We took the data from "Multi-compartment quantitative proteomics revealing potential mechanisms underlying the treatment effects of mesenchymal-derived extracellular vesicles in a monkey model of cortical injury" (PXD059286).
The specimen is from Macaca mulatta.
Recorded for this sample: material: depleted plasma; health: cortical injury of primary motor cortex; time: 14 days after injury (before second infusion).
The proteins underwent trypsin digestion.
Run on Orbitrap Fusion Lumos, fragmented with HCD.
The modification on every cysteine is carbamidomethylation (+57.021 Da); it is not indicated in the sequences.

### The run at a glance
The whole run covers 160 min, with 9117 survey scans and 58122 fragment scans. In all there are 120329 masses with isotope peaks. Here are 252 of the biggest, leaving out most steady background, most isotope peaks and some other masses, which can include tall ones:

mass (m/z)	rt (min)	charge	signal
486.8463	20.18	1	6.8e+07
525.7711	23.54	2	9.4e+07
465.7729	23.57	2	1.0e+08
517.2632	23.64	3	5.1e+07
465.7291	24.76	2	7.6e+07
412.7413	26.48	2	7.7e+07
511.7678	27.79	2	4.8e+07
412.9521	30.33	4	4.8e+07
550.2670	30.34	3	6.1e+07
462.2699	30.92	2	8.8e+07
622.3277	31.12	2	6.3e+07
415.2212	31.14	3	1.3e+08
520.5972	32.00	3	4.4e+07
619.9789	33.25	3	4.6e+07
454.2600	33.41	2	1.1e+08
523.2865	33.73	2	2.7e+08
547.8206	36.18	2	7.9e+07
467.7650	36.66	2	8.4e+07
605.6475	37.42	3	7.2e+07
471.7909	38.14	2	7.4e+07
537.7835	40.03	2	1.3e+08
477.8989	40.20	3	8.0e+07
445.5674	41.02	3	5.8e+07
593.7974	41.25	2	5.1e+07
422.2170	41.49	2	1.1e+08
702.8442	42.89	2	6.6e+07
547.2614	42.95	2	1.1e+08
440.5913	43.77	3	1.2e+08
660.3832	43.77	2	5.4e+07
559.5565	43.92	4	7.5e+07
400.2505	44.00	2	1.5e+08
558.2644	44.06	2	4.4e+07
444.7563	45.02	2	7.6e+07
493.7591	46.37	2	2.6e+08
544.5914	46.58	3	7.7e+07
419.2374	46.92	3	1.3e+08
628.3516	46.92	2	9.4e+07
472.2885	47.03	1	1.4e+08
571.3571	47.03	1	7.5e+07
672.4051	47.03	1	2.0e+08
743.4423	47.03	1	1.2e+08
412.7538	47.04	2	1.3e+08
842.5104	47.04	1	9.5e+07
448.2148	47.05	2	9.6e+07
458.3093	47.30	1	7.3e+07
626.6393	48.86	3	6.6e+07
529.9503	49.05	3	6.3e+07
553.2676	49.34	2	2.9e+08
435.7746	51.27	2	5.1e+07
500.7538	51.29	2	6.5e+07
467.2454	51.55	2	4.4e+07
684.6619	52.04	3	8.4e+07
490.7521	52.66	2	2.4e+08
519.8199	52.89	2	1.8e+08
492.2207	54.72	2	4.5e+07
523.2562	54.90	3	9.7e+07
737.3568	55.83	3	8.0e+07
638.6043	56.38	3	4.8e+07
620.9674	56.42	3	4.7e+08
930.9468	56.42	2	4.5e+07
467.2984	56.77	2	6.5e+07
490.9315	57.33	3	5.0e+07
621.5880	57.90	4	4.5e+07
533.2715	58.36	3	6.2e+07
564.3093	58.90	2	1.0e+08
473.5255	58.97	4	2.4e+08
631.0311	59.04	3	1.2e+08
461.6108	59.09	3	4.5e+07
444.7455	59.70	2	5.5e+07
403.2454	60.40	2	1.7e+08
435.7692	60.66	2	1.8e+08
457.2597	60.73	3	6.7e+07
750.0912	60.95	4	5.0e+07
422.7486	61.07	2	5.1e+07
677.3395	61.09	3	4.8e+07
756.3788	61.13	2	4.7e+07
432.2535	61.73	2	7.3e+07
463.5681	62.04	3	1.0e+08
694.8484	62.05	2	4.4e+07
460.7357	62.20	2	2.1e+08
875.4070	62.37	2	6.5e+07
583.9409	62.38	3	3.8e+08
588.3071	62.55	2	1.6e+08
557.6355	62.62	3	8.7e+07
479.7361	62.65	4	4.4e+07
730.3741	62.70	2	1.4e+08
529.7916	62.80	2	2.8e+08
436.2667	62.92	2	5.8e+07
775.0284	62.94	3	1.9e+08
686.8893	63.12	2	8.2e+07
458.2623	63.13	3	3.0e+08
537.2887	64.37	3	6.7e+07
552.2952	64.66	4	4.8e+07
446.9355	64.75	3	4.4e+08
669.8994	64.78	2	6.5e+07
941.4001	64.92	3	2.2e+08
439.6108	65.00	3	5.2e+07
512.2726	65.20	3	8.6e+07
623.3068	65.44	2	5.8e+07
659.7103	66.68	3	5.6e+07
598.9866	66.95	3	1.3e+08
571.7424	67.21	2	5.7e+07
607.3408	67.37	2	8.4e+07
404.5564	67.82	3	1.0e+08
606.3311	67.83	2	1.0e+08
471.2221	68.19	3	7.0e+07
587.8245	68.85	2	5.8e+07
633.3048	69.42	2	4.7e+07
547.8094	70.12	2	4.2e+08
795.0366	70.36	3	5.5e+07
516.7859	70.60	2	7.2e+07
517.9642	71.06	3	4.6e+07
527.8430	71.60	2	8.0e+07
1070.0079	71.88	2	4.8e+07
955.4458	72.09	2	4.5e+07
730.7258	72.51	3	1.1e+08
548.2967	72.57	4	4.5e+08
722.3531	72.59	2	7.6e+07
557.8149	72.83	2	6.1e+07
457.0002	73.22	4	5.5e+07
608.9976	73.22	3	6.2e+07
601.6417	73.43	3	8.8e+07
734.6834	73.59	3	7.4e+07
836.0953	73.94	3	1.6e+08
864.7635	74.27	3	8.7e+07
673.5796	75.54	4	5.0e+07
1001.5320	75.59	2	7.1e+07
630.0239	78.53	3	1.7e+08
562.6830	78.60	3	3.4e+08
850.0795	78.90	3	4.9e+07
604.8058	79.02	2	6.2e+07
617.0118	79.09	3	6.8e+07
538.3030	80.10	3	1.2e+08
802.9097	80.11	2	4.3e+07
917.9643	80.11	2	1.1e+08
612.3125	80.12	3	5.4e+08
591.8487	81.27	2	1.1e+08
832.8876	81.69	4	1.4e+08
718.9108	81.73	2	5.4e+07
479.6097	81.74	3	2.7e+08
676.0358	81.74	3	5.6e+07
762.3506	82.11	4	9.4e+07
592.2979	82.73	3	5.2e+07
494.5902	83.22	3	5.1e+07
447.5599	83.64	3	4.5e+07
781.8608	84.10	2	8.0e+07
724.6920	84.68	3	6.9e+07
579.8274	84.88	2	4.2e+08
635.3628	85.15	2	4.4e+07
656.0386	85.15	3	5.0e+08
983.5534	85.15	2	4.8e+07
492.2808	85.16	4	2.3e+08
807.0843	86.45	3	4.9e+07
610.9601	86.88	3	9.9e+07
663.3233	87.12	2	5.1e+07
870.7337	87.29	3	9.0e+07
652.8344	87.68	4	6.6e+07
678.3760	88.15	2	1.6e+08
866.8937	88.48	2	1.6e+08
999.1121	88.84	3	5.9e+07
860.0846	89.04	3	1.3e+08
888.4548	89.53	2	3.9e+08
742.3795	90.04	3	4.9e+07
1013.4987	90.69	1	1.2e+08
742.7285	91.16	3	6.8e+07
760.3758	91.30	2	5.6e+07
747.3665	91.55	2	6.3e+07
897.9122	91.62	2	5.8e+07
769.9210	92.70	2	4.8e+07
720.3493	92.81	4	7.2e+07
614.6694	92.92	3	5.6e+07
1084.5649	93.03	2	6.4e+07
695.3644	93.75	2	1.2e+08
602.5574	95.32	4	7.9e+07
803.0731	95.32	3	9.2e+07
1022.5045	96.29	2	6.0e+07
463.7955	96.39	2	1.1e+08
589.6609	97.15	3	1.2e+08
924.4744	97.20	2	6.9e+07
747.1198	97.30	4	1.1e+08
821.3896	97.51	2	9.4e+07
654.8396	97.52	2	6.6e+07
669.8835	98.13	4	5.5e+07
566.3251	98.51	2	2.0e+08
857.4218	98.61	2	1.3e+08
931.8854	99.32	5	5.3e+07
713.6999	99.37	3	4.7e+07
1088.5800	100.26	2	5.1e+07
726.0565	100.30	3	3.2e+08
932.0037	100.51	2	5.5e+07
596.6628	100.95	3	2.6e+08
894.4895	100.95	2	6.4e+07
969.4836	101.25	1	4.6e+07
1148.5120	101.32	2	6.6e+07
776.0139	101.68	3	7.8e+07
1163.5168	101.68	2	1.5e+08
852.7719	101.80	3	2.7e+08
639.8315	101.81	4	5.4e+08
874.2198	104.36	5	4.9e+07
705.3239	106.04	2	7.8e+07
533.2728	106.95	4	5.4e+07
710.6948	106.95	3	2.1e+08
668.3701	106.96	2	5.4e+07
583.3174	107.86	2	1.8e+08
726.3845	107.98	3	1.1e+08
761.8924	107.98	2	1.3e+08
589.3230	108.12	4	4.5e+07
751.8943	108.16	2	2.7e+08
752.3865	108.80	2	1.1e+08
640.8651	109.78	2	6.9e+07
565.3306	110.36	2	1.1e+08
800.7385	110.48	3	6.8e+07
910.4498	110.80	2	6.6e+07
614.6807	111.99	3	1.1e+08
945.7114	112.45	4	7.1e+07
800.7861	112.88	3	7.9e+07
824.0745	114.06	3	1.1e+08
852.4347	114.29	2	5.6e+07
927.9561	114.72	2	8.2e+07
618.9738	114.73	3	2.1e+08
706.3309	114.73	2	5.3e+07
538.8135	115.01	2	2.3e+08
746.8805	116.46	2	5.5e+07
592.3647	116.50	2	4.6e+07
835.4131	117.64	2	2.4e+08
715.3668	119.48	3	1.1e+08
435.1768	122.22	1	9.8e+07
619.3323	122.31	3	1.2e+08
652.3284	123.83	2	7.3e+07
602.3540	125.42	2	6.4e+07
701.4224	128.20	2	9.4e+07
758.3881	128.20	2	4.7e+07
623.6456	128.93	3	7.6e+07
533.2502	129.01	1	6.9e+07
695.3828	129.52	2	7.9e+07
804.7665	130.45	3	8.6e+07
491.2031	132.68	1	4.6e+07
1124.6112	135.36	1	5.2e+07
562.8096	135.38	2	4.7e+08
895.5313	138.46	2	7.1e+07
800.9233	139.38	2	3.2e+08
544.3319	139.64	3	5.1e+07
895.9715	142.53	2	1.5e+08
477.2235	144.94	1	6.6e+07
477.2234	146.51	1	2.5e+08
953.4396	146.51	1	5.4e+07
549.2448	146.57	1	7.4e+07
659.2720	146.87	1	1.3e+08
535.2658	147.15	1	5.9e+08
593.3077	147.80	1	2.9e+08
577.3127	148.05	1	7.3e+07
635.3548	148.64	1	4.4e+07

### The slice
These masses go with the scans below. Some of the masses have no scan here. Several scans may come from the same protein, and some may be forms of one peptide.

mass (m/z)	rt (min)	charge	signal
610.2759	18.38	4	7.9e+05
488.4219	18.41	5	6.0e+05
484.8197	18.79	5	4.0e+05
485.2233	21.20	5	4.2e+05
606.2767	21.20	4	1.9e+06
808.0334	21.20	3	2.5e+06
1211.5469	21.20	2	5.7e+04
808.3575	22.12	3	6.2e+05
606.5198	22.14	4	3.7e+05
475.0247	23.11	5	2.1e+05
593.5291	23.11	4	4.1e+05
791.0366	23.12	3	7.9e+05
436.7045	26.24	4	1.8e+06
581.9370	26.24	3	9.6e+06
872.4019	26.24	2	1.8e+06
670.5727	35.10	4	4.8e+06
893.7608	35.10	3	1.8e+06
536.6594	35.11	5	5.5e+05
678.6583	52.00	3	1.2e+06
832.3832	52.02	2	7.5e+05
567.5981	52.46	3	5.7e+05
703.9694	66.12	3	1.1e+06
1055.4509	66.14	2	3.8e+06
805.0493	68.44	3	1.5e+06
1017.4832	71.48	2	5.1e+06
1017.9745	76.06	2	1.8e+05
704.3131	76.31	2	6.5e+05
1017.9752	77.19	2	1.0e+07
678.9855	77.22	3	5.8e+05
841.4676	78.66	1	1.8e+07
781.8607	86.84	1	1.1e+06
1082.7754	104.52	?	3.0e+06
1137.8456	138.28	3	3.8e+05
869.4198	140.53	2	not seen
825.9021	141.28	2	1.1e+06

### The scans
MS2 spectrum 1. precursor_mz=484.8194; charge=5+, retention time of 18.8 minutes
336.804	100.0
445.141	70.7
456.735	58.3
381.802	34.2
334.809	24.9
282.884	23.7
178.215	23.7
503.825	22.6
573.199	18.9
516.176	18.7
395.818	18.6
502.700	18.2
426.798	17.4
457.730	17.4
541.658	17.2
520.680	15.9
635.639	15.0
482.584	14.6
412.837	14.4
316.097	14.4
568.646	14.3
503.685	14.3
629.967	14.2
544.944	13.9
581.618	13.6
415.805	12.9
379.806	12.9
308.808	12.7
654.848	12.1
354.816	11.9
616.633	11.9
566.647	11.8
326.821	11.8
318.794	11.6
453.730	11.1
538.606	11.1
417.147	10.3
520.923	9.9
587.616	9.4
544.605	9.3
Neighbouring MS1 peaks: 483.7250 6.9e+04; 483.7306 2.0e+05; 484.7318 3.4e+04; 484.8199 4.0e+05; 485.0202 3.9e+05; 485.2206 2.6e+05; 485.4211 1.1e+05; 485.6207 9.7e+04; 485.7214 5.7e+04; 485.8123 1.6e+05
What it could be:
  M[Oxidation]AD[Dehydrated]EAGSEADHEGTHSTKRGHAK	speculative, 30%
Annotation:
336.804	100.0 unassigned
445.141	70.7 b4
456.735	58.3 unassigned
381.802	34.2 unassigned
334.809	24.9 unassigned
282.884	23.7 unassigned
178.215	23.7 unassigned
503.825	22.6 unassigned
573.199	18.9 b6
516.176	18.7 b5
395.818	18.6 unassigned
502.700	18.2 unassigned
426.798	17.4 unassigned
457.730	17.4 unassigned
541.658	17.2 unassigned
520.680	15.9 unassigned
635.639	15.0 y18^3
482.584	14.6 y13^3
412.837	14.4 unassigned
316.097	14.4 b3
568.646	14.3 unassigned
503.685	14.3 unassigned
629.967	14.2 unassigned
544.944	13.9 y15^3 M+1
581.618	13.6 unassigned
415.805	12.9 unassigned
379.806	12.9 unassigned
308.808	12.7 unassigned
654.848	12.1 y12^2
354.816	11.9 unassigned
616.633	11.9 y17^3
566.647	11.8 unassigned
326.821	11.8 unassigned
318.794	11.6 unassigned
453.730	11.1 unassigned
538.606	11.1 unassigned
417.147	10.3 a4
520.923	9.9 y14^3
587.616	9.4 y16^3
544.605	9.3 y15^3

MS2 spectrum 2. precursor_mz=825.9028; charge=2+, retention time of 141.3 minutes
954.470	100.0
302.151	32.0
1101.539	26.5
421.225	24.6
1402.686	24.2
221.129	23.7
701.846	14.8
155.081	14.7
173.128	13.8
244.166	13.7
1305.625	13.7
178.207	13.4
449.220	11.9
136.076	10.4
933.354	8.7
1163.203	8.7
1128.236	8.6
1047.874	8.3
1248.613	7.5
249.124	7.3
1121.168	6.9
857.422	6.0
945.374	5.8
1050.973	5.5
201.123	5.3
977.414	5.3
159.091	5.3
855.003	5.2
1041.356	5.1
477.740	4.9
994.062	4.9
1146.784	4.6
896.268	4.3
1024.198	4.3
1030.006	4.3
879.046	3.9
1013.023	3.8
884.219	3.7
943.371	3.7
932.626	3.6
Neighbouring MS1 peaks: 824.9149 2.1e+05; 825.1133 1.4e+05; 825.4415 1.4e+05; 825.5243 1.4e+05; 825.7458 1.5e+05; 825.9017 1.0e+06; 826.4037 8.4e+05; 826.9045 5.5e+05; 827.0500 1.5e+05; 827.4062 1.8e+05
What it could be:
  TFPGFFPSTFREFA	good, 90%
Annotation:
954.470	100.0 y8
302.151	32.0 internal FPG
1101.539	26.5 y9
421.225	24.6 unassigned
1402.686	24.2 y12
221.129	23.7 a2
701.846	14.8 y12^2
155.081	14.7 internal PG
173.128	13.8 unassigned
244.166	13.7 unassigned
1305.625	13.7 y11
178.207	13.4 unassigned
449.220	11.9 internal FPGF
136.076	10.4 unassigned
933.354	8.7 unassigned
1163.203	8.7 unassigned
1128.236	8.6 unassigned
1047.874	8.3 unassigned
1248.613	7.5 y10
249.124	7.3 b2
1121.168	6.9 unassigned
857.422	6.0 y7
945.374	5.8 unassigned
1050.973	5.5 unassigned
201.123	5.3 unassigned
977.414	5.3 unassigned
159.091	5.3 unassigned
855.003	5.2 unassigned
1041.356	5.1 unassigned
477.740	4.9 y8^2
994.062	4.9 unassigned
1146.784	4.6 unassigned
896.268	4.3 unassigned
1024.198	4.3 unassigned
1030.006	4.3 unassigned
879.046	3.9 unassigned
1013.023	3.8 unassigned
884.219	3.7 unassigned
943.371	3.7 unassigned
932.626	3.6 unassigned

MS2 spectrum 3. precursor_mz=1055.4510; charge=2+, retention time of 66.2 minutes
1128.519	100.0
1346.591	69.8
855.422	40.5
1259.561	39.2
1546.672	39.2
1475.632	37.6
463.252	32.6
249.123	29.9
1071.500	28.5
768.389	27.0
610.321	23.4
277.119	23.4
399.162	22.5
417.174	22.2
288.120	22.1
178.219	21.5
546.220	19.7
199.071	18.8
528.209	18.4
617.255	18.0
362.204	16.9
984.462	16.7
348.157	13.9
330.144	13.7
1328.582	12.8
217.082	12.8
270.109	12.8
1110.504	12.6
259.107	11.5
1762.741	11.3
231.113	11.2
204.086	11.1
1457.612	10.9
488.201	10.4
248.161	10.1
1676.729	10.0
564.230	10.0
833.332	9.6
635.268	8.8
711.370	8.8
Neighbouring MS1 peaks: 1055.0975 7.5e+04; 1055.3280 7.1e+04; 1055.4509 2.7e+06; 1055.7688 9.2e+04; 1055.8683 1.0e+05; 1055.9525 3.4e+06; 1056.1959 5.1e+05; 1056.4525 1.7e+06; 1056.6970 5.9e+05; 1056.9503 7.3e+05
What it could be:
  EFASEAESMGSESGTFTNTK	firm, 99%
Annotation:
1128.519	100.0 y11
1346.591	69.8 y13
855.422	40.5 y8
1259.561	39.2 y12
1546.672	39.2 y15
1475.632	37.6 y14
463.252	32.6 y4
249.123	29.9 a2
1071.500	28.5 y10
768.389	27.0 y7
610.321	23.4 y5
277.119	23.4 b2
399.162	22.5 unassigned
417.174	22.2 b4-H2O
288.120	22.1 internal ASE
178.219	21.5 unassigned
546.220	19.7 b5-H2O
199.071	18.8 internal SE-H2O
528.209	18.4 unassigned
617.255	18.0 b6-H2O
362.204	16.9 y3
984.462	16.7 y9
348.157	13.9 b3
330.144	13.7 b3-H2O
1328.582	12.8 y13-H2O
217.082	12.8 internal SE
270.109	12.8 internal ASE-H2O
1110.504	12.6 y11-H2O
259.107	11.5 b2-H2O
1762.741	11.3 y17
231.113	11.2 unassigned
204.086	11.1 unassigned
1457.612	10.9 y14-H2O
488.201	10.4 unassigned
248.161	10.1 y2
1676.729	10.0 unassigned
564.230	10.0 b5
833.332	9.6 b8-H2O
635.268	8.8 b6
711.370	8.8 y6

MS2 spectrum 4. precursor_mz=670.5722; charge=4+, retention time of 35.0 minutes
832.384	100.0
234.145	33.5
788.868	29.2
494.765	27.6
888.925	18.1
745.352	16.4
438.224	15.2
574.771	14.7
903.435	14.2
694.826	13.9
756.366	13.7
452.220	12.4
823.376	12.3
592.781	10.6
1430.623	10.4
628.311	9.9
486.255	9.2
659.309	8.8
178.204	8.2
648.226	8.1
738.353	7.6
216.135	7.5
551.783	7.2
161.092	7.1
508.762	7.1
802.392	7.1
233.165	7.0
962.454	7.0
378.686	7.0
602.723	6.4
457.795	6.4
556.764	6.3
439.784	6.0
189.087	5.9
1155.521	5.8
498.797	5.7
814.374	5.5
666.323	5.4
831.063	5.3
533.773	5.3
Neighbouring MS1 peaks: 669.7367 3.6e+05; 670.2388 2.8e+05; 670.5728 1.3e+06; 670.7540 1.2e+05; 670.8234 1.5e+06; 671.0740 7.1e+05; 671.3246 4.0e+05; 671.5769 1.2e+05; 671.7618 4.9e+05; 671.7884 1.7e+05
What it could be:
  TSSHSKQFISSTAYNREGSTFESK	good, 90%
Annotation:
832.384	100.0 y15^2
234.145	33.5 y2
788.868	29.2 y14^2
494.765	27.6 unassigned
888.925	18.1 y16^2
745.352	16.4 y13^2
438.224	15.2 unassigned
574.771	14.7 unassigned
903.435	14.2 b8
694.826	13.9 y12^2
756.366	13.7 b7
452.220	12.4 b8^2
823.376	12.3 y15-H2O^2
592.781	10.6 unassigned
1430.623	10.4 unassigned
628.311	9.9 b6
486.255	9.2 unassigned
659.309	8.8 y11^2
178.204	8.2 unassigned
648.226	8.1 unassigned
738.353	7.6 b7-H2O
216.135	7.5 y2-H2O
551.783	7.2 unassigned
161.092	7.1 a2
508.762	7.1 b9^2
802.392	7.1 unassigned
233.165	7.0 unassigned
962.454	7.0 y17^2
378.686	7.0 b7^2
602.723	6.4 unassigned
457.795	6.4 unassigned
556.764	6.3 unassigned
439.784	6.0 unassigned
189.087	5.9 b2
1155.521	5.8 unassigned
498.797	5.7 unassigned
814.374	5.5 unassigned
666.323	5.4 precursor-NH3^4
831.063	5.3 y22^3
533.773	5.3 unassigned

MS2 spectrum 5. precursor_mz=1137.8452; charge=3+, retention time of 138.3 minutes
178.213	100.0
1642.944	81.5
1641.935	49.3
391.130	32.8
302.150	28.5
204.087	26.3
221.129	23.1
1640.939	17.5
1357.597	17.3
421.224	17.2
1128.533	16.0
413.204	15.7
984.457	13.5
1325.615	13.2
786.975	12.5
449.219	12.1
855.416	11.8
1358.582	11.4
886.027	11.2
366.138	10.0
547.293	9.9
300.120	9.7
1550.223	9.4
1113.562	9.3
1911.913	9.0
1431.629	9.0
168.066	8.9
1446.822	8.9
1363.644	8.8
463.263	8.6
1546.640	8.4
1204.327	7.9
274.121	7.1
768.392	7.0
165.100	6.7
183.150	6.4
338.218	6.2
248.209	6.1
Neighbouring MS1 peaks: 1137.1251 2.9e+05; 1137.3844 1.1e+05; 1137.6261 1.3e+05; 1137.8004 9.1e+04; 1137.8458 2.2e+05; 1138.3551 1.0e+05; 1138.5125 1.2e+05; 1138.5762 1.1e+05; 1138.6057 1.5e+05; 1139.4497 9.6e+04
What it could be:
  TFPGFFPSTFREFASEAESM[Oxidation]GSESGTFTNTK via the M+1 peak	tentative, 50%
Annotation:
178.213	100.0 unassigned
1642.944	81.5 unassigned
1641.935	49.3 unassigned
391.130	32.8 unassigned
302.150	28.5 unassigned
204.087	26.3 unassigned
221.129	23.1 a2
1640.939	17.5 unassigned
1357.597	17.3 y25^2
421.224	17.2 unassigned
1128.533	16.0 y11
413.204	15.7 unassigned
984.457	13.5 y9
1325.615	13.2 unassigned
786.975	12.5 unassigned
449.219	12.1 unassigned
855.416	11.8 y8
1358.582	11.4 unassigned
886.027	11.2 unassigned
366.138	10.0 unassigned
547.293	9.9 unassigned
300.120	9.7 unassigned
1550.223	9.4 unassigned
1113.562	9.3 unassigned
1911.913	9.0 unassigned
1431.629	9.0 unassigned
168.066	8.9 unassigned
1446.822	8.9 unassigned
1363.644	8.8 unassigned
463.263	8.6 unassigned
1546.640	8.4 unassigned
1204.327	7.9 unassigned
274.121	7.1 unassigned
768.392	7.0 y7
165.100	6.7 unassigned
183.150	6.4 unassigned
338.218	6.2 unassigned
248.209	6.1 unassigned

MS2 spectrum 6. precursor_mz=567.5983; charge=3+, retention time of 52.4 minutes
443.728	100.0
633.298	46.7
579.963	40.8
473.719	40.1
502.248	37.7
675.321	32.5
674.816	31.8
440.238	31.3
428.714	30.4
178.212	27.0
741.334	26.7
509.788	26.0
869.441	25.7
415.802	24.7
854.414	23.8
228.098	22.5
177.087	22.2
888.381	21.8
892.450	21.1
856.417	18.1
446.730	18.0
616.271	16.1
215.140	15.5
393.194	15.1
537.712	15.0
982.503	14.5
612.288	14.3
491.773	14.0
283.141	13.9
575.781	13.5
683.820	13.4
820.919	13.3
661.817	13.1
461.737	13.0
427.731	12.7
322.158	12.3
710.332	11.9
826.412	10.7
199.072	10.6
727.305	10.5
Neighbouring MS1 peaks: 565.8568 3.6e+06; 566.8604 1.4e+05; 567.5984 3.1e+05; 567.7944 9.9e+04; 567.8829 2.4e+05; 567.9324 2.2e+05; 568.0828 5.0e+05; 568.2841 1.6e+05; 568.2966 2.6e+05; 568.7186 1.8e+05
What it could be:
  HRHPDAAAFFDTASTG	firm, 99%
Annotation:
443.728	100.0 unassigned
633.298	46.7 b11^2
579.963	40.8 unassigned
473.719	40.1 unassigned
502.248	37.7 b9^2
675.321	32.5 b12-H2O^2 M+1
674.816	31.8 b12-H2O^2
440.238	31.3 unassigned
428.714	30.4 b8^2
178.212	27.0 unassigned
741.334	26.7 unassigned
509.788	26.0 unassigned
869.441	25.7 unassigned
415.802	24.7 unassigned
854.414	23.8 unassigned
228.098	22.5 unassigned
177.087	22.2 y2
888.381	21.8 unassigned
892.450	21.1 unassigned
856.417	18.1 b8
446.730	18.0 unassigned
616.271	16.1 unassigned
215.140	15.5 unassigned
393.194	15.1 b7^2
537.712	15.0 unassigned
982.503	14.5 unassigned
612.288	14.3 unassigned
491.773	14.0 unassigned
283.141	13.9 unassigned
575.781	13.5 b10^2
683.820	13.4 b12^2
820.919	13.3 unassigned
661.817	13.1 unassigned
461.737	13.0 unassigned
427.731	12.7 unassigned
322.158	12.3 b5^2
710.332	11.9 b13-H2O^2
826.412	10.7 unassigned
199.072	10.6 unassigned
727.305	10.5 unassigned

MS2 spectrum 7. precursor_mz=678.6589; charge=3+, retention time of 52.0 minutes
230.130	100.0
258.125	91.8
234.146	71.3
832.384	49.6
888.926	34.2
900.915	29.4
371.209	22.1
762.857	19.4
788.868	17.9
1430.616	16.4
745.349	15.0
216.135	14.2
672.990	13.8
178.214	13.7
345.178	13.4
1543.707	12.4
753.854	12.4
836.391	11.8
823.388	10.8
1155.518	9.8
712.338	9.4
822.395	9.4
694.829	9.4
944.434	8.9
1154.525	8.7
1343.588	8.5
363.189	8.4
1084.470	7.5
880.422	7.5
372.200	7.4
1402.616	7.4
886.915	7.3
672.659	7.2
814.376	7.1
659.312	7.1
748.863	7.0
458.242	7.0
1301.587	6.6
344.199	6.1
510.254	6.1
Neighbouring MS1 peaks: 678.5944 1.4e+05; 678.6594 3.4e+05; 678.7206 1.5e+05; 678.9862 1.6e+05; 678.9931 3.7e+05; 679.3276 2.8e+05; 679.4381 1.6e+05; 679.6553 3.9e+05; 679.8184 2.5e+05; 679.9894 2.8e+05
What it could be: no peptide assigned

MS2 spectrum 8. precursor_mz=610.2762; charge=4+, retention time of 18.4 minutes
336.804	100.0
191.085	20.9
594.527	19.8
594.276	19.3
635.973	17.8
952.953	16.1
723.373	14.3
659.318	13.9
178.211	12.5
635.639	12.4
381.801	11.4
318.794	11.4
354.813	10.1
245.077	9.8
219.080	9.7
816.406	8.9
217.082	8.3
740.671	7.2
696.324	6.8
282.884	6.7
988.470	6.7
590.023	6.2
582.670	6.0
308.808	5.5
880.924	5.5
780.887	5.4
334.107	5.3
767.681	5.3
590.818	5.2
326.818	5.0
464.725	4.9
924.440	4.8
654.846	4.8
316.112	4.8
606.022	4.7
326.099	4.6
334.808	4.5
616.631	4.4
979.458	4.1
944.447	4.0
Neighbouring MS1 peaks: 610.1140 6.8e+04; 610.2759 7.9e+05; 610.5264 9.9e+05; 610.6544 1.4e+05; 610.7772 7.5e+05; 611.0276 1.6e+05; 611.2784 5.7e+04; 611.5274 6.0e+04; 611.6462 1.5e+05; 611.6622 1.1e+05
What it could be:
  M[Oxidation]ADEAGSEADHEGTHSTKRGHAK	good, 90%
Annotation:
336.804	100.0 unassigned
191.085	20.9 a2
594.527	19.8 precursor-CH4SO^4 M+1
594.276	19.3 precursor-CH4SO^4
635.973	17.8 y18^3 M+1
952.953	16.1 y18^2
723.373	14.3 y13^2
659.318	13.9 y19^3
178.211	12.5 unassigned
635.639	12.4 y18^3
381.801	11.4 unassigned
318.794	11.4 unassigned
354.813	10.1 unassigned
245.077	9.8 unassigned
219.080	9.7 b2
816.406	8.9 y15^2
217.082	8.3 unassigned
740.671	7.2 y21^3
696.324	6.8 unassigned
282.884	6.7 unassigned
988.470	6.7 y19^2
590.023	6.2 unassigned
582.670	6.0 unassigned
308.808	5.5 unassigned
880.924	5.5 y16^2
780.887	5.4 y14^2
334.107	5.3 b3
767.681	5.3 unassigned
590.818	5.2 unassigned
326.818	5.0 unassigned
464.725	4.9 unassigned
924.440	4.8 y17^2
654.846	4.8 y12^2
316.112	4.8 internal ADE
606.022	4.7 precursor-NH3^4
326.099	4.6 unassigned
334.808	4.5 unassigned
616.631	4.4 y17^3
979.458	4.1 y19-H2O^2
944.447	4.0 y18-NH3^2

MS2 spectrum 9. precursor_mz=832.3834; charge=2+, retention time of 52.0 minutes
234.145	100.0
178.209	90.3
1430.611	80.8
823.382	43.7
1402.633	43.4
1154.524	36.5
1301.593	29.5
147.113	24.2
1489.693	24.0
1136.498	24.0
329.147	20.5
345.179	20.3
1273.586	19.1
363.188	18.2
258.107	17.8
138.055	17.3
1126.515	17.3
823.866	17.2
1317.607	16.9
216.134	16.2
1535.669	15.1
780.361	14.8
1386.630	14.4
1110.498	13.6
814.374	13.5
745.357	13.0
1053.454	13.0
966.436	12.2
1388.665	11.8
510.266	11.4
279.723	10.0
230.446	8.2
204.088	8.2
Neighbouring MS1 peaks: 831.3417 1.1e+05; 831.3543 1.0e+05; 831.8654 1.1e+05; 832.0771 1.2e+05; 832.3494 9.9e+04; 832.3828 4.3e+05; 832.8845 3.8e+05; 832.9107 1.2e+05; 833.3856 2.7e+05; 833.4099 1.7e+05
What it could be:
  SSTAYNREGSTFESK	firm, 99%
Annotation:
234.145	100.0 y2
178.209	90.3 unassigned
1430.611	80.8 b13
823.382	43.7 precursor-H2O^2
1402.633	43.4 a13
1154.524	36.5 b11
1301.593	29.5 b12
147.113	24.2 y1
1489.693	24.0 y13
1136.498	24.0 b11-H2O
329.147	20.5 b4-H2O
345.179	20.3 y3-H2O
1273.586	19.1 a12
363.188	18.2 y3
258.107	17.8 b3-H2O
138.055	17.3 unassigned
1126.515	17.3 a11
823.866	17.2 precursor-NH3^2
1317.607	16.9 y11
216.134	16.2 y2-H2O
1535.669	15.1 unassigned
780.361	14.8 b7
1386.630	14.4 unassigned
1110.498	13.6 unassigned
814.374	13.5 unassigned
745.357	13.0 y13^2
1053.454	13.0 b10
966.436	12.2 b9
1388.665	11.8 y12
510.266	11.4 unassigned
279.723	10.0 unassigned
230.446	8.2 unassigned
204.088	8.2 unassigned

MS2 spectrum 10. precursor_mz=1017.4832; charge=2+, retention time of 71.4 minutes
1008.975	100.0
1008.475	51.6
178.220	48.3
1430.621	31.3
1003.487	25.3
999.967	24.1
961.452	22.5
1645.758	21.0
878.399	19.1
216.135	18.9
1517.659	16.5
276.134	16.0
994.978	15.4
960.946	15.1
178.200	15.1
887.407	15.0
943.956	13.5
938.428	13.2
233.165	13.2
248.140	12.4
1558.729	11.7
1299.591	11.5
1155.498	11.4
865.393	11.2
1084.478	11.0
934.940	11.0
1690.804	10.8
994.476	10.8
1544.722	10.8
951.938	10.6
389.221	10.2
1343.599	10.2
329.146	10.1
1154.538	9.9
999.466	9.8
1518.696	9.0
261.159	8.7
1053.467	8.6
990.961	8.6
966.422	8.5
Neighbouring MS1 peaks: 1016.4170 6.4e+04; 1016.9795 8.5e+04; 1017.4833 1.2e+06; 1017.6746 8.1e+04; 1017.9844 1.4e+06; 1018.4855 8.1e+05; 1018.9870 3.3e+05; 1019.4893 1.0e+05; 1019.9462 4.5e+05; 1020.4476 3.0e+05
What it could be: no confident match

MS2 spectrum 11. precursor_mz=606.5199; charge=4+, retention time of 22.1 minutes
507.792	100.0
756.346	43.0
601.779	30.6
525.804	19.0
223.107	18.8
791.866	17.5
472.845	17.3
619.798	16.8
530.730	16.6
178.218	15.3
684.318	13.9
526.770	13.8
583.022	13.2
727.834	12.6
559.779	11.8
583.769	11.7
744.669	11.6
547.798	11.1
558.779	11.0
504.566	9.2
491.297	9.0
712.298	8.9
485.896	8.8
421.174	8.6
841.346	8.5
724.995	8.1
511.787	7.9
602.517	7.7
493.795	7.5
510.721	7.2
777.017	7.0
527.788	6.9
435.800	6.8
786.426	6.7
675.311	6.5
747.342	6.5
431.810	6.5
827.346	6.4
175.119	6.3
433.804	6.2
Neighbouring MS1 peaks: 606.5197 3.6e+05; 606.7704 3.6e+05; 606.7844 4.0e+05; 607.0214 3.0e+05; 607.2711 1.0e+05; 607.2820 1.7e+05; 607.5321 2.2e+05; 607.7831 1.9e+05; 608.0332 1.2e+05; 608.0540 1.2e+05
What it could be:
  SYKM[Oxidation]ADEAGSEADHEGTHSTKR	firm, 99%
Annotation:
507.792	100.0 unassigned
756.346	43.0 y14^2
601.779	30.6 unassigned
525.804	19.0 unassigned
223.107	18.8 a2
791.866	17.5 y15^2
472.845	17.3 unassigned
619.798	16.8 y11^2
530.730	16.6 unassigned
178.218	15.3 unassigned
684.318	13.9 y12^2
526.770	13.8 y9^2
583.022	13.2 unassigned
727.834	12.6 y13^2
559.779	11.8 unassigned
583.769	11.7 unassigned
744.669	11.6 unassigned
547.798	11.1 unassigned
558.779	11.0 unassigned
504.566	9.2 y14^3
491.297	9.0 y4
712.298	8.9 b6
485.896	8.8 unassigned
421.174	8.6 b7^2
841.346	8.5 b7
724.995	8.1 y20^3
511.787	7.9 unassigned
602.517	7.7 unassigned
493.795	7.5 unassigned
510.721	7.2 unassigned
777.017	7.0 unassigned
527.788	6.9 unassigned
435.800	6.8 unassigned
786.426	6.7 y7
675.311	6.5 y12-H2O^2
747.342	6.5 y14-H2O^2
431.810	6.5 unassigned
827.346	6.4 unassigned
175.119	6.3 y1
433.804	6.2 unassigned

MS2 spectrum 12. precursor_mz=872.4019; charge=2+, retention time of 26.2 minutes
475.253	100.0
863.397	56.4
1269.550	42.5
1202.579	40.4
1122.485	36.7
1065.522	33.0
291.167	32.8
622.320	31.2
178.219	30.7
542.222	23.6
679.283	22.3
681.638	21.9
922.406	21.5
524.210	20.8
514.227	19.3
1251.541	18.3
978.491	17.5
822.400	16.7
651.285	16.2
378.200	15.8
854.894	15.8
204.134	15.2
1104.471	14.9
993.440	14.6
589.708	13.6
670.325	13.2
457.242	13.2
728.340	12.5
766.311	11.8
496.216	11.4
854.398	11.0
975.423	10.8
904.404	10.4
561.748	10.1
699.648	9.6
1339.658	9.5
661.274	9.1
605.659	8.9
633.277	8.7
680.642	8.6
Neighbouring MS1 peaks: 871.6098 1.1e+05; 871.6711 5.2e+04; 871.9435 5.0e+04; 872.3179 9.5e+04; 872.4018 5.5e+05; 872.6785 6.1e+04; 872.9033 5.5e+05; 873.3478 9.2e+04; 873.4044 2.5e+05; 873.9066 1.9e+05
What it could be:
  ETSSHHSGVAEFPSSGK	firm, 99%
Annotation:
475.253	100.0 y5
863.397	56.4 precursor-H2O^2
1269.550	42.5 b12
1202.579	40.4 y12
1122.485	36.7 b11
1065.522	33.0 y11
291.167	32.8 y3
622.320	31.2 y6
178.219	30.7 unassigned
542.222	23.6 b5
679.283	22.3 b6
681.638	21.9 unassigned
922.406	21.5 b9
524.210	20.8 b5-H2O
514.227	19.3 a5
1251.541	18.3 b12-H2O
978.491	17.5 y10
822.400	16.7 y8
651.285	16.2 a6
378.200	15.8 y4
854.894	15.8 unassigned
204.134	15.2 y2
1104.471	14.9 b11-H2O
993.440	14.6 b10
589.708	13.6 unassigned
670.325	13.2 y13^2
457.242	13.2 y5-H2O
728.340	12.5 unassigned
766.311	11.8 b7
496.216	11.4 unassigned
854.398	11.0 unassigned
975.423	10.8 b10-H2O
904.404	10.4 b9-H2O
561.748	10.1 b11^2
699.648	9.6 unassigned
1339.658	9.5 y13
661.274	9.1 b6-H2O
605.659	8.9 unassigned
633.277	8.7 unassigned
680.642	8.6 unassigned

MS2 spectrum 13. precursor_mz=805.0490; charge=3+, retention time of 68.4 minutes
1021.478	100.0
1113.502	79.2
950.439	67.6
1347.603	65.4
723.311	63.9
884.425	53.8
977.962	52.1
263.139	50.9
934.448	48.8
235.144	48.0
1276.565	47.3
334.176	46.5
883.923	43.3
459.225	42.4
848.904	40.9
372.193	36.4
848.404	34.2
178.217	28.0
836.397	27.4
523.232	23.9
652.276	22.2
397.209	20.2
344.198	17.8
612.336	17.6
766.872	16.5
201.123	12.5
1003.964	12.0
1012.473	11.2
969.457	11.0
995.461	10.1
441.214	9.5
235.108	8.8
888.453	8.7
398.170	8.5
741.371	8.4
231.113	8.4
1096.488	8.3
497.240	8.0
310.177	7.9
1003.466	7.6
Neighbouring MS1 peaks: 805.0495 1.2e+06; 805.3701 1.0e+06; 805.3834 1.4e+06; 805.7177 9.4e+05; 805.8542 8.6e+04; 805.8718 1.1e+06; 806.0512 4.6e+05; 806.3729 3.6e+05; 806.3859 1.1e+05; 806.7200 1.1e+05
What it could be:
  [Gln->pyro-Glu]-QFISSTAYNREGSTFESKSYK	firm, 99%
Annotation:
1021.478	100.0 y18^2
1113.502	79.2 unassigned
950.439	67.6 unassigned
1347.603	65.4 unassigned
723.311	63.9 unassigned
884.425	53.8 y15^2 M+1
977.962	52.1 y17^2
263.139	50.9 unassigned
934.448	48.8 y16^2
235.144	48.0 unassigned
1276.565	47.3 unassigned
334.176	46.5 unassigned
883.923	43.3 y15^2
459.225	42.4 b4
848.904	40.9 y14^2 M+1
372.193	36.4 b3
848.404	34.2 y14^2
178.217	28.0 unassigned
836.397	27.4 unassigned
523.232	23.9 unassigned
652.276	22.2 unassigned
397.209	20.2 y3
344.198	17.8 a3
612.336	17.6 y5
766.872	16.5 y13^2
201.123	12.5 internal IS
1003.964	12.0 unassigned
1012.473	11.2 y18-H2O^2
969.457	11.0 y17-NH3^2
995.461	10.1 unassigned
441.214	9.5 b4-H2O
235.108	8.8 internal AY
888.453	8.7 y7
398.170	8.5 unassigned
741.371	8.4 unassigned
231.113	8.4 a2
1096.488	8.3 unassigned
497.240	8.0 unassigned
310.177	7.9 y2
1003.466	7.6 unassigned
Probable second peptide in the scan: VYAYYNLAESCTR (2+), giving 263.139 -> b2, 334.176 -> b3, 497.240 -> b4, 523.232 -> y4, 652.276 -> y5, 723.311 -> y6, 836.397 -> y7, 950.439 -> y8, 1113.502 -> y9, 1276.565 -> y10, 1347.603 -> y11

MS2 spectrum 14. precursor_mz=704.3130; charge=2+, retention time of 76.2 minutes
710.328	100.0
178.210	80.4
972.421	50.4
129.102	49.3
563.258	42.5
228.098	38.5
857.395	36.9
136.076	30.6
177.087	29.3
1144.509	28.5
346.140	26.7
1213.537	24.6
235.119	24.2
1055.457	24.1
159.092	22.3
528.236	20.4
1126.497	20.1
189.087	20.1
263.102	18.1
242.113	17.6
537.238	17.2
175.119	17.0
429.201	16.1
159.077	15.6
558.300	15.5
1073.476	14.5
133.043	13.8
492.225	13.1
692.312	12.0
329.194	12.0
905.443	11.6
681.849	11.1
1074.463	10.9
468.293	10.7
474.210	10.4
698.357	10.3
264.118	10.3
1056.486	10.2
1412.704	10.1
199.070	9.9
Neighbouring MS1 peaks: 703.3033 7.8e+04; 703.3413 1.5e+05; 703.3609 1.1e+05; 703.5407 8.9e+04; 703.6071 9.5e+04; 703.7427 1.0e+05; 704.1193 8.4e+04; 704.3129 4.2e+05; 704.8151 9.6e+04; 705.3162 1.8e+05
Compared with scan 6, this peptide measures about 293.16 Da lighter. Shared peaks include that scan's y2. Moved by the same mass, divided by the ion's charge: scan 6's b8 to 563.258 (b6 here), b10^2 to 429.201 (b8^2 here), b12^2 to 537.238 (b10^2 here).
What it could be:
  HPDAAAFFDTASTG	firm, 99%
Annotation:
710.328	100.0 b7
178.210	80.4 unassigned
972.421	50.4 b9
129.102	49.3 unassigned
563.258	42.5 b6
228.098	38.5 unassigned
857.395	36.9 b8
136.076	30.6 unassigned
177.087	29.3 y2
1144.509	28.5 b11
346.140	26.7 unassigned
1213.537	24.6 b12-H2O
235.119	24.2 b2
1055.457	24.1 b10-H2O
159.092	22.3 unassigned
528.236	20.4 b10-H2O^2
1126.497	20.1 b11-H2O
189.087	20.1 internal ST
263.102	18.1 internal FD
242.113	17.6 unassigned
537.238	17.2 b10^2
175.119	17.0 unassigned
429.201	16.1 b8^2
159.077	15.6 y2-H2O
558.300	15.5 unassigned
1073.476	14.5 b10
133.043	13.8 unassigned
492.225	13.1 b5
692.312	12.0 b7-H2O
329.194	12.0 unassigned
905.443	11.6 unassigned
681.849	11.1 unassigned
1074.463	10.9 unassigned
468.293	10.7 unassigned
474.210	10.4 b5-H2O
698.357	10.3 unassigned
264.118	10.3 y3
1056.486	10.2 unassigned
1412.704	10.1 unassigned
199.070	9.9 unassigned

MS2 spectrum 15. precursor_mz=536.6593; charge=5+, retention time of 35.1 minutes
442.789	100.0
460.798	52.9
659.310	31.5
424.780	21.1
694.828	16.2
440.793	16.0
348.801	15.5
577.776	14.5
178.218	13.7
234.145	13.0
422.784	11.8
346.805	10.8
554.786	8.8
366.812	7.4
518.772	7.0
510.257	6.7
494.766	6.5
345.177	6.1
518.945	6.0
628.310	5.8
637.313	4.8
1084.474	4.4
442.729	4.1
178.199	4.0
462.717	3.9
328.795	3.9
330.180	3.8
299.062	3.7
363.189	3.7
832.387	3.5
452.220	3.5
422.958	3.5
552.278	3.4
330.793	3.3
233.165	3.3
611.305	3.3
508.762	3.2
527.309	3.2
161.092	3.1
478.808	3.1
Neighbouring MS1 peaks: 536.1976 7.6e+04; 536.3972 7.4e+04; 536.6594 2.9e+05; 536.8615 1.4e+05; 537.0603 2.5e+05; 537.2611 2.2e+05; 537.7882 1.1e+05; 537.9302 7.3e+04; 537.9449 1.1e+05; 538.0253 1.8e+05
Same neutral mass as scan 4, in a different charge state and at about the same time. Recurring here: that scan's b6, b8^2, b9^2, y2, y11^2, y12^2 and y15^2.
What it could be:
  TSSHSKQFISSTAYNREGSTFESK	good, 90%
Annotation:
442.789	100.0 unassigned
460.798	52.9 unassigned
659.310	31.5 y11^2
424.780	21.1 unassigned
694.828	16.2 y12^2
440.793	16.0 unassigned
348.801	15.5 unassigned
577.776	14.5 y10^2
178.218	13.7 unassigned
234.145	13.0 y2
422.784	11.8 unassigned
346.805	10.8 unassigned
554.786	8.8 unassigned
366.812	7.4 unassigned
518.772	7.0 unassigned
510.257	6.7 y4
494.766	6.5 unassigned
345.177	6.1 y3-H2O
518.945	6.0 unassigned
628.310	5.8 b6
637.313	4.8 b12-H2O^2
1084.474	4.4 unassigned
442.729	4.1 unassigned
178.199	4.0 unassigned
462.717	3.9 unassigned
328.795	3.9 unassigned
330.180	3.8 unassigned
299.062	3.7 unassigned
363.189	3.7 y3
832.387	3.5 y15^2
452.220	3.5 b8^2
422.958	3.5 unassigned
552.278	3.4 b10^2
330.793	3.3 unassigned
233.165	3.3 unassigned
611.305	3.3 y5
508.762	3.2 b9^2
527.309	3.2 unassigned
161.092	3.1 a2
478.808	3.1 unassigned

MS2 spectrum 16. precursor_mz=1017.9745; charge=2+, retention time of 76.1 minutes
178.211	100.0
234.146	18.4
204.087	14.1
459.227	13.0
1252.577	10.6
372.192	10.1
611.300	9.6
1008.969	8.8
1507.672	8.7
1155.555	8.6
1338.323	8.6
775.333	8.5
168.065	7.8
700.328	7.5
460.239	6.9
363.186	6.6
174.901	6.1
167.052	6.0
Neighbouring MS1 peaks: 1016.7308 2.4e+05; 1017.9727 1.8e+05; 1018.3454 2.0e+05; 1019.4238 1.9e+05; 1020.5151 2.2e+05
Relative to scan 13, the neutral mass is about 378.19 Da lighter. Shared peaks include scan 13's b3 and b4. Moved by the same mass: that scan's y5 to 234.146 (y2 here).
What it could be:
  [Gln->pyro-Glu]-QFISSTAYNREGSTFESK	good, 90%
Annotation:
178.211	100.0 unassigned
234.146	18.4 y2
204.087	14.1 unassigned
459.227	13.0 b4
1252.577	10.6 unassigned
372.192	10.1 b3
611.300	9.6 y5
1008.969	8.8 precursor-H2O^2
1507.672	8.7 b14-H2O
1155.555	8.6 unassigned
1338.323	8.6 unassigned
775.333	8.5 unassigned
168.065	7.8 unassigned
700.328	7.5 b7-H2O
460.239	6.9 unassigned
363.186	6.6 y3
174.901	6.1 unassigned
167.052	6.0 unassigned

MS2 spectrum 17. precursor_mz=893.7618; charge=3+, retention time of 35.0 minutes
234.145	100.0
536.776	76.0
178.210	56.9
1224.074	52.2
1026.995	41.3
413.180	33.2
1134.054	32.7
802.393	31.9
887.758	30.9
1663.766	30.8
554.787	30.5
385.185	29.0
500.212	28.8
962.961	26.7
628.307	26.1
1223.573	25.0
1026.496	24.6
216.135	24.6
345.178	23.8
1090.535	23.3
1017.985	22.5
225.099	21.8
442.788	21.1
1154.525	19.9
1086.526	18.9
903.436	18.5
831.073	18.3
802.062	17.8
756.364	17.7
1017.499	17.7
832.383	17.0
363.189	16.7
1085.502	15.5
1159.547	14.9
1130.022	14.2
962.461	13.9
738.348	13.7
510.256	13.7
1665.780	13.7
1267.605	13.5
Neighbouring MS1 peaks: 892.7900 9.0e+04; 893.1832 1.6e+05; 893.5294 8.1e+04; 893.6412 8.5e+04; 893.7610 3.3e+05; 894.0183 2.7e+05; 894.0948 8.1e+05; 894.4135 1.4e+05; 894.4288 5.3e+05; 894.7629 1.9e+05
Same neutral mass as scan 15, in a different charge state and at about the same time. Shared peaks include that scan's b6, y2, y3, y4 and y15^2.
What it could be:
  TSSHSKQFISSTAYNREGSTFESK	good, 90%
Annotation:
234.145	100.0 y2
536.776	76.0 unassigned
178.210	56.9 unassigned
1224.074	52.2 b22^2 M+1
1026.995	41.3 y18^2 M+1
413.180	33.2 b4
1134.054	32.7 y20^2
802.393	31.9 y21^3 M+1
887.758	30.9 precursor-H2O^3
1663.766	30.8 y15
554.787	30.5 unassigned
385.185	29.0 a4
500.212	28.8 b5
962.961	26.7 b17^2
628.307	26.1 b6
1223.573	25.0 b22^2
1026.496	24.6 y18^2
216.135	24.6 y2-H2O
345.178	23.8 y3-H2O
1090.535	23.3 y19^2
1017.985	22.5 y18-NH3^2
225.099	21.8 internal SH
442.788	21.1 unassigned
1154.525	19.9 unassigned
1086.526	18.9 b10-NH3
903.436	18.5 b8
831.073	18.3 y22^3
802.062	17.8 y21^3
756.364	17.7 b7
1017.499	17.7 y18-H2O^2
832.383	17.0 y15^2
363.189	16.7 y3
1085.502	15.5 b20^2
1159.547	14.9 unassigned
1130.022	14.2 unassigned
962.461	13.9 y17^2
738.348	13.7 b7-H2O
510.256	13.7 y4
1665.780	13.7 unassigned
1267.605	13.5 unassigned

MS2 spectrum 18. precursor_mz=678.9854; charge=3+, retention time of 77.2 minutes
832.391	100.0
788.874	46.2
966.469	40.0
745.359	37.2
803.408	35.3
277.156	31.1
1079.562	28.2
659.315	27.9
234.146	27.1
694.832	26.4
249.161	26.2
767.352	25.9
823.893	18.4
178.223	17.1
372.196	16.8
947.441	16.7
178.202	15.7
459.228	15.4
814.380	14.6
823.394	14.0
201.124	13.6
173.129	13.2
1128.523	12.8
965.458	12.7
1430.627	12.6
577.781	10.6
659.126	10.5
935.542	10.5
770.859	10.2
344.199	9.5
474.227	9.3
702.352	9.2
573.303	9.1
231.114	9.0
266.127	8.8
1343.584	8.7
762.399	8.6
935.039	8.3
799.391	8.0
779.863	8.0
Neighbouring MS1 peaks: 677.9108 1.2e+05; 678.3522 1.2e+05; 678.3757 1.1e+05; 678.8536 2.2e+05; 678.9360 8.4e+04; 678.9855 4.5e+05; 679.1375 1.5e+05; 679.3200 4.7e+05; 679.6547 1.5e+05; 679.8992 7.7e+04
Same neutral mass as scan 16, at another charge. Recurring here: that scan's b3, b4 and y2.
What it could be:
  [Gln->pyro-Glu]-QFISSTAYNREGSTFESK	good, 90%
Annotation:
832.391	100.0 y15^2
788.874	46.2 y14^2
966.469	40.0 unassigned
745.359	37.2 y13^2
803.408	35.3 unassigned
277.156	31.1 unassigned
1079.562	28.2 unassigned
659.315	27.9 y11^2
234.146	27.1 y2
694.832	26.4 y12^2
249.161	26.2 unassigned
767.352	25.9 unassigned
823.893	18.4 unassigned
178.223	17.1 unassigned
372.196	16.8 b3
947.441	16.7 unassigned
178.202	15.7 unassigned
459.228	15.4 b4
814.380	14.6 unassigned
823.394	14.0 unassigned
201.124	13.6 internal IS
173.129	13.2 internal IS-CO
1128.523	12.8 unassigned
965.458	12.7 unassigned
1430.627	12.6 unassigned
577.781	10.6 y10^2
659.126	10.5 unassigned
935.542	10.5 unassigned
770.859	10.2 unassigned
344.199	9.5 a3
474.227	9.3 unassigned
702.352	9.2 unassigned
573.303	9.1 unassigned
231.114	9.0 a2
266.127	8.8 unassigned
1343.584	8.7 unassigned
762.399	8.6 unassigned
935.039	8.3 unassigned
799.391	8.0 unassigned
779.863	8.0 y14-H2O^2

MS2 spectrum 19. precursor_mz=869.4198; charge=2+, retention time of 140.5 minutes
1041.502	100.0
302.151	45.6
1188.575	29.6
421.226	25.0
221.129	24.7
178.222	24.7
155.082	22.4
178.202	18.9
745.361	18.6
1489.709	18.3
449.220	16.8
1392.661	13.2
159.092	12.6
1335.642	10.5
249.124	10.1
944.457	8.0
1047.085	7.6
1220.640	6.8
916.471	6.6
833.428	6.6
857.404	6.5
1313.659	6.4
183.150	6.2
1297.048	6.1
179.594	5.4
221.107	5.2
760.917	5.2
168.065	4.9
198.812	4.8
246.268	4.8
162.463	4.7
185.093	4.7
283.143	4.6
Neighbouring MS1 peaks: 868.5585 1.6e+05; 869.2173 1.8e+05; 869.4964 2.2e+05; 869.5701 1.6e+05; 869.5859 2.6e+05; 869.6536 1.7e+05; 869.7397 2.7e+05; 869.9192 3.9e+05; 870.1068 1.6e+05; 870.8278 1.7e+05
Against scan 2, this peptide measures about 87.03 Da heavier. Recurring here: scan 2's b2. Shifted by that mass: that scan's y7 to 944.457 (y8 here), y8 to 1041.502 (y9 here), y9 to 1188.575 (y10 here), y10 to 1335.642 (y11 here), y11 to 1392.661 (y12 here).
What it could be:
  TFPGFFPSTFREFAS	firm, 99%
Annotation:
1041.502	100.0 y9
302.151	45.6 internal FPG
1188.575	29.6 y10
421.226	25.0 unassigned
221.129	24.7 a2
178.222	24.7 unassigned
155.082	22.4 internal PG
178.202	18.9 unassigned
745.361	18.6 y13^2
1489.709	18.3 y13
449.220	16.8 internal FPGF
1392.661	13.2 y12
159.092	12.6 unassigned
1335.642	10.5 y11
249.124	10.1 b2
944.457	8.0 y8
1047.085	7.6 unassigned
1220.640	6.8 unassigned
916.471	6.6 unassigned
833.428	6.6 unassigned
857.404	6.5 unassigned
1313.659	6.4 unassigned
183.150	6.2 unassigned
1297.048	6.1 unassigned
179.594	5.4 unassigned
221.107	5.2 unassigned
760.917	5.2 unassigned
168.065	4.9 unassigned
198.812	4.8 unassigned
246.268	4.8 unassigned
162.463	4.7 unassigned
185.093	4.7 internal PS
283.143	4.6 unassigned

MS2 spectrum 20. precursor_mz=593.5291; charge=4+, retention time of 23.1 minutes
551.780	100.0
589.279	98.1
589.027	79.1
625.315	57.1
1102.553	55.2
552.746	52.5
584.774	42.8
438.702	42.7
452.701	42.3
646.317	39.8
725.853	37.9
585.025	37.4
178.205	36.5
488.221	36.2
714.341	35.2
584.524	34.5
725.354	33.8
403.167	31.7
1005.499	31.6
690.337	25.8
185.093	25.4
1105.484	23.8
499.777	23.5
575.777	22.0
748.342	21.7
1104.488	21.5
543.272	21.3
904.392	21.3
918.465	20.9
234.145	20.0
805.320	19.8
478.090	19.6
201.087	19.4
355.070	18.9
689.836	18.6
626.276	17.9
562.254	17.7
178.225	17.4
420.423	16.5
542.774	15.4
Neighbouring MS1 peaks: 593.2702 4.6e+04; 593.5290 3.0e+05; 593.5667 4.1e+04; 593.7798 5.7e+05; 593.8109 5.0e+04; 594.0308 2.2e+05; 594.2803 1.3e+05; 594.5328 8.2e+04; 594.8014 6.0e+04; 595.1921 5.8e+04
Relative to scan 12, this peptide measures about 627.30 Da heavier. Shifted by that mass: scan 12's y3 to 918.465 (y9 here), y4 to 1005.499 (y10 here), y5 to 1102.553 (y11 here).
What it could be:
  ETSSHHSGVAEFPSSGKTSSHSK	good, 90%
Annotation:
551.780	100.0 y11^2
589.279	98.1 precursor-NH3^4
589.027	79.1 precursor-H2O^4
625.315	57.1 y12^2
1102.553	55.2 y11
552.746	52.5 b11-H2O^2
584.774	42.8 unassigned
438.702	42.7 unassigned
452.701	42.3 b9-H2O^2
646.317	39.8 y6
725.853	37.9 y14^2 M+1
585.025	37.4 unassigned
178.205	36.5 unassigned
488.221	36.2 b10-H2O^2
714.341	35.2 y21^3
584.524	34.5 unassigned
725.354	33.8 y14^2
403.167	31.7 b8-H2O^2
1005.499	31.6 y10
690.337	25.8 y13^2 M+1
185.093	25.4 internal PS
1105.484	23.8 unassigned
499.777	23.5 unassigned
575.777	22.0 unassigned
748.342	21.7 unassigned
1104.488	21.5 unassigned
543.272	21.3 unassigned
904.392	21.3 b9-H2O
918.465	20.9 y9
234.145	20.0 y2
805.320	19.8 b8-H2O
478.090	19.6 unassigned
201.087	19.4 internal AE
355.070	18.9 unassigned
689.836	18.6 y13^2
626.276	17.9 b12-H2O^2
562.254	17.7 unassigned
178.225	17.4 unassigned
420.423	16.5 unassigned
542.774	15.4 y11-H2O^2

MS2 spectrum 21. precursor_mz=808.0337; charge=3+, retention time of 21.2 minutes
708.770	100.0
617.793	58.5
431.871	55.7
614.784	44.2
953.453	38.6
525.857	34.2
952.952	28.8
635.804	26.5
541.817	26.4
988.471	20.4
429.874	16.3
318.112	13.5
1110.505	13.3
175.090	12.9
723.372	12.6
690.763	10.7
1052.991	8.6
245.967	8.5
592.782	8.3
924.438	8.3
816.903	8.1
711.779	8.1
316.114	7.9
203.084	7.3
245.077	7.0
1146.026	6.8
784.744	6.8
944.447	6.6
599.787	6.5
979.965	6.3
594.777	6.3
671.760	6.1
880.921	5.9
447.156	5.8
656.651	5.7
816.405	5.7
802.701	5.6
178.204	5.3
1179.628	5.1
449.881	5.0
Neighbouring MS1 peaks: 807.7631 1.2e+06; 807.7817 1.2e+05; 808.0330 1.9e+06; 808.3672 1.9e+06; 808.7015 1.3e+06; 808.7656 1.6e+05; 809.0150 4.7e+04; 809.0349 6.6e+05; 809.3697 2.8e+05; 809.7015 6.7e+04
Relative to scan 8, this peptide measures about 16.00 Da lighter. Recurring here: that scan's y13^2, y15^2, y16^2, y17^2, y18^2 and y19^2. Moved by the same mass: that scan's b2 to 203.084, b3 to 318.112.
What it could be:
  MADEAGSEADHEGTHSTKRGHAK	good, 90%
Annotation:
708.770	100.0 unassigned
617.793	58.5 unassigned
431.871	55.7 unassigned
614.784	44.2 unassigned
953.453	38.6 y18^2 M+1
525.857	34.2 unassigned
952.952	28.8 y18^2
635.804	26.5 unassigned
541.817	26.4 unassigned
988.471	20.4 y19^2
429.874	16.3 unassigned
318.112	13.5 b3
1110.505	13.3 y21^2
175.090	12.9 a2
723.372	12.6 y13^2
690.763	10.7 unassigned
1052.991	8.6 y20^2
245.967	8.5 unassigned
592.782	8.3 unassigned
924.438	8.3 y17^2
816.903	8.1 y15^2 M+1
711.779	8.1 unassigned
316.114	7.9 internal ADE
203.084	7.3 b2
245.077	7.0 unassigned
1146.026	6.8 y22^2
784.744	6.8 unassigned
944.447	6.6 y18-NH3^2
599.787	6.5 unassigned
979.965	6.3 y19-NH3^2
594.777	6.3 unassigned
671.760	6.1 unassigned
880.921	5.9 y16^2
447.156	5.8 b4
656.651	5.7 unassigned
816.405	5.7 y15^2
802.701	5.6 unassigned
178.204	5.3 unassigned
1179.628	5.1 y11
449.881	5.0 unassigned

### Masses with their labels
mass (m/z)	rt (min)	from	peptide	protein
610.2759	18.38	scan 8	M[Oxidation]ADEAGSEADHEGTHSTKRGHAK	FGA
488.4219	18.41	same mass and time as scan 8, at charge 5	M[Oxidation]ADEAGSEADHEGTHSTKRGHAK	FGA
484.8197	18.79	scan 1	M[Oxidation]AD[Dehydrated]EAGSEADHEGTHSTKRGHAK (only a guess)	FGA, if the peptide is right
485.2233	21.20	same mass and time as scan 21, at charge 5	MADEAGSEADHEGTHSTKRGHAK	FGA
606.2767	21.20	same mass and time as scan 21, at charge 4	MADEAGSEADHEGTHSTKRGHAK	FGA
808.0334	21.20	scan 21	MADEAGSEADHEGTHSTKRGHAK	FGA
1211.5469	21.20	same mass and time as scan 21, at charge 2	MADEAGSEADHEGTHSTKRGHAK	FGA
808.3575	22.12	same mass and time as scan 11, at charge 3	SYKM[Oxidation]ADEAGSEADHEGTHSTKR	FGA
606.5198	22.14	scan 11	SYKM[Oxidation]ADEAGSEADHEGTHSTKR	FGA
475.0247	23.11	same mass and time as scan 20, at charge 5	ETSSHHSGVAEFPSSGKTSSHSK	FGA
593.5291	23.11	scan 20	ETSSHHSGVAEFPSSGKTSSHSK	FGA
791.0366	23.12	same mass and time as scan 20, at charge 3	ETSSHHSGVAEFPSSGKTSSHSK	FGA
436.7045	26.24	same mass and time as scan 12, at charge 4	ETSSHHSGVAEFPSSGK	FGA
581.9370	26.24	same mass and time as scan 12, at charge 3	ETSSHHSGVAEFPSSGK	FGA
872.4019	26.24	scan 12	ETSSHHSGVAEFPSSGK	FGA
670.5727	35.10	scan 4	TSSHSKQFISSTAYNREGSTFESK	FGA
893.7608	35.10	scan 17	TSSHSKQFISSTAYNREGSTFESK	FGA
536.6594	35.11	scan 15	TSSHSKQFISSTAYNREGSTFESK	FGA
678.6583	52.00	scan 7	not assigned	-
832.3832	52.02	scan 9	SSTAYNREGSTFESK	FGA
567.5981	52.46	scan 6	HRHPDAAAFFDTASTG	FGA
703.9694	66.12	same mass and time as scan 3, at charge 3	EFASEAESMGSESGTFTNTK	FGA
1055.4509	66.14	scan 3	EFASEAESMGSESGTFTNTK	FGA
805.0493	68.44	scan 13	[Gln->pyro-Glu]-QFISSTAYNREGSTFESKSYK	FGA
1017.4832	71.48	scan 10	not assigned	-
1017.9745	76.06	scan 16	[Gln->pyro-Glu]-QFISSTAYNREGSTFESK	FGA
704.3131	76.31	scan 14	HPDAAAFFDTASTG	FGA
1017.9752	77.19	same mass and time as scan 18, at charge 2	[Gln->pyro-Glu]-QFISSTAYNREGSTFESK	FGA
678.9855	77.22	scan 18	[Gln->pyro-Glu]-QFISSTAYNREGSTFESK	FGA
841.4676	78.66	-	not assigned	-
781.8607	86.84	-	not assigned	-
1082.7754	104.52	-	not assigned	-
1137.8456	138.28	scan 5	TFPGFFPSTFREFASEAESM[Oxidation]GSESGTFTNTK via the M+1 peak (uncertain)	FGA, if the peptide is right
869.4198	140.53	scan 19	TFPGFFPSTFREFAS	FGA
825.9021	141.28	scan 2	TFPGFFPSTFREFA	FGA

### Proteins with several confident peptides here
- Scans 2, 3, 4, 6, 8, 9, 11, 12, 13, 14, 15, 16, 17, 18, 19, 20 and 21: 13 peptides of Fibrinogen alpha chain (FGA, F6UZ60). These scans cover residues 573-588 and 590-687 of its 928 residues. Scans 1 and 5 may belong here too.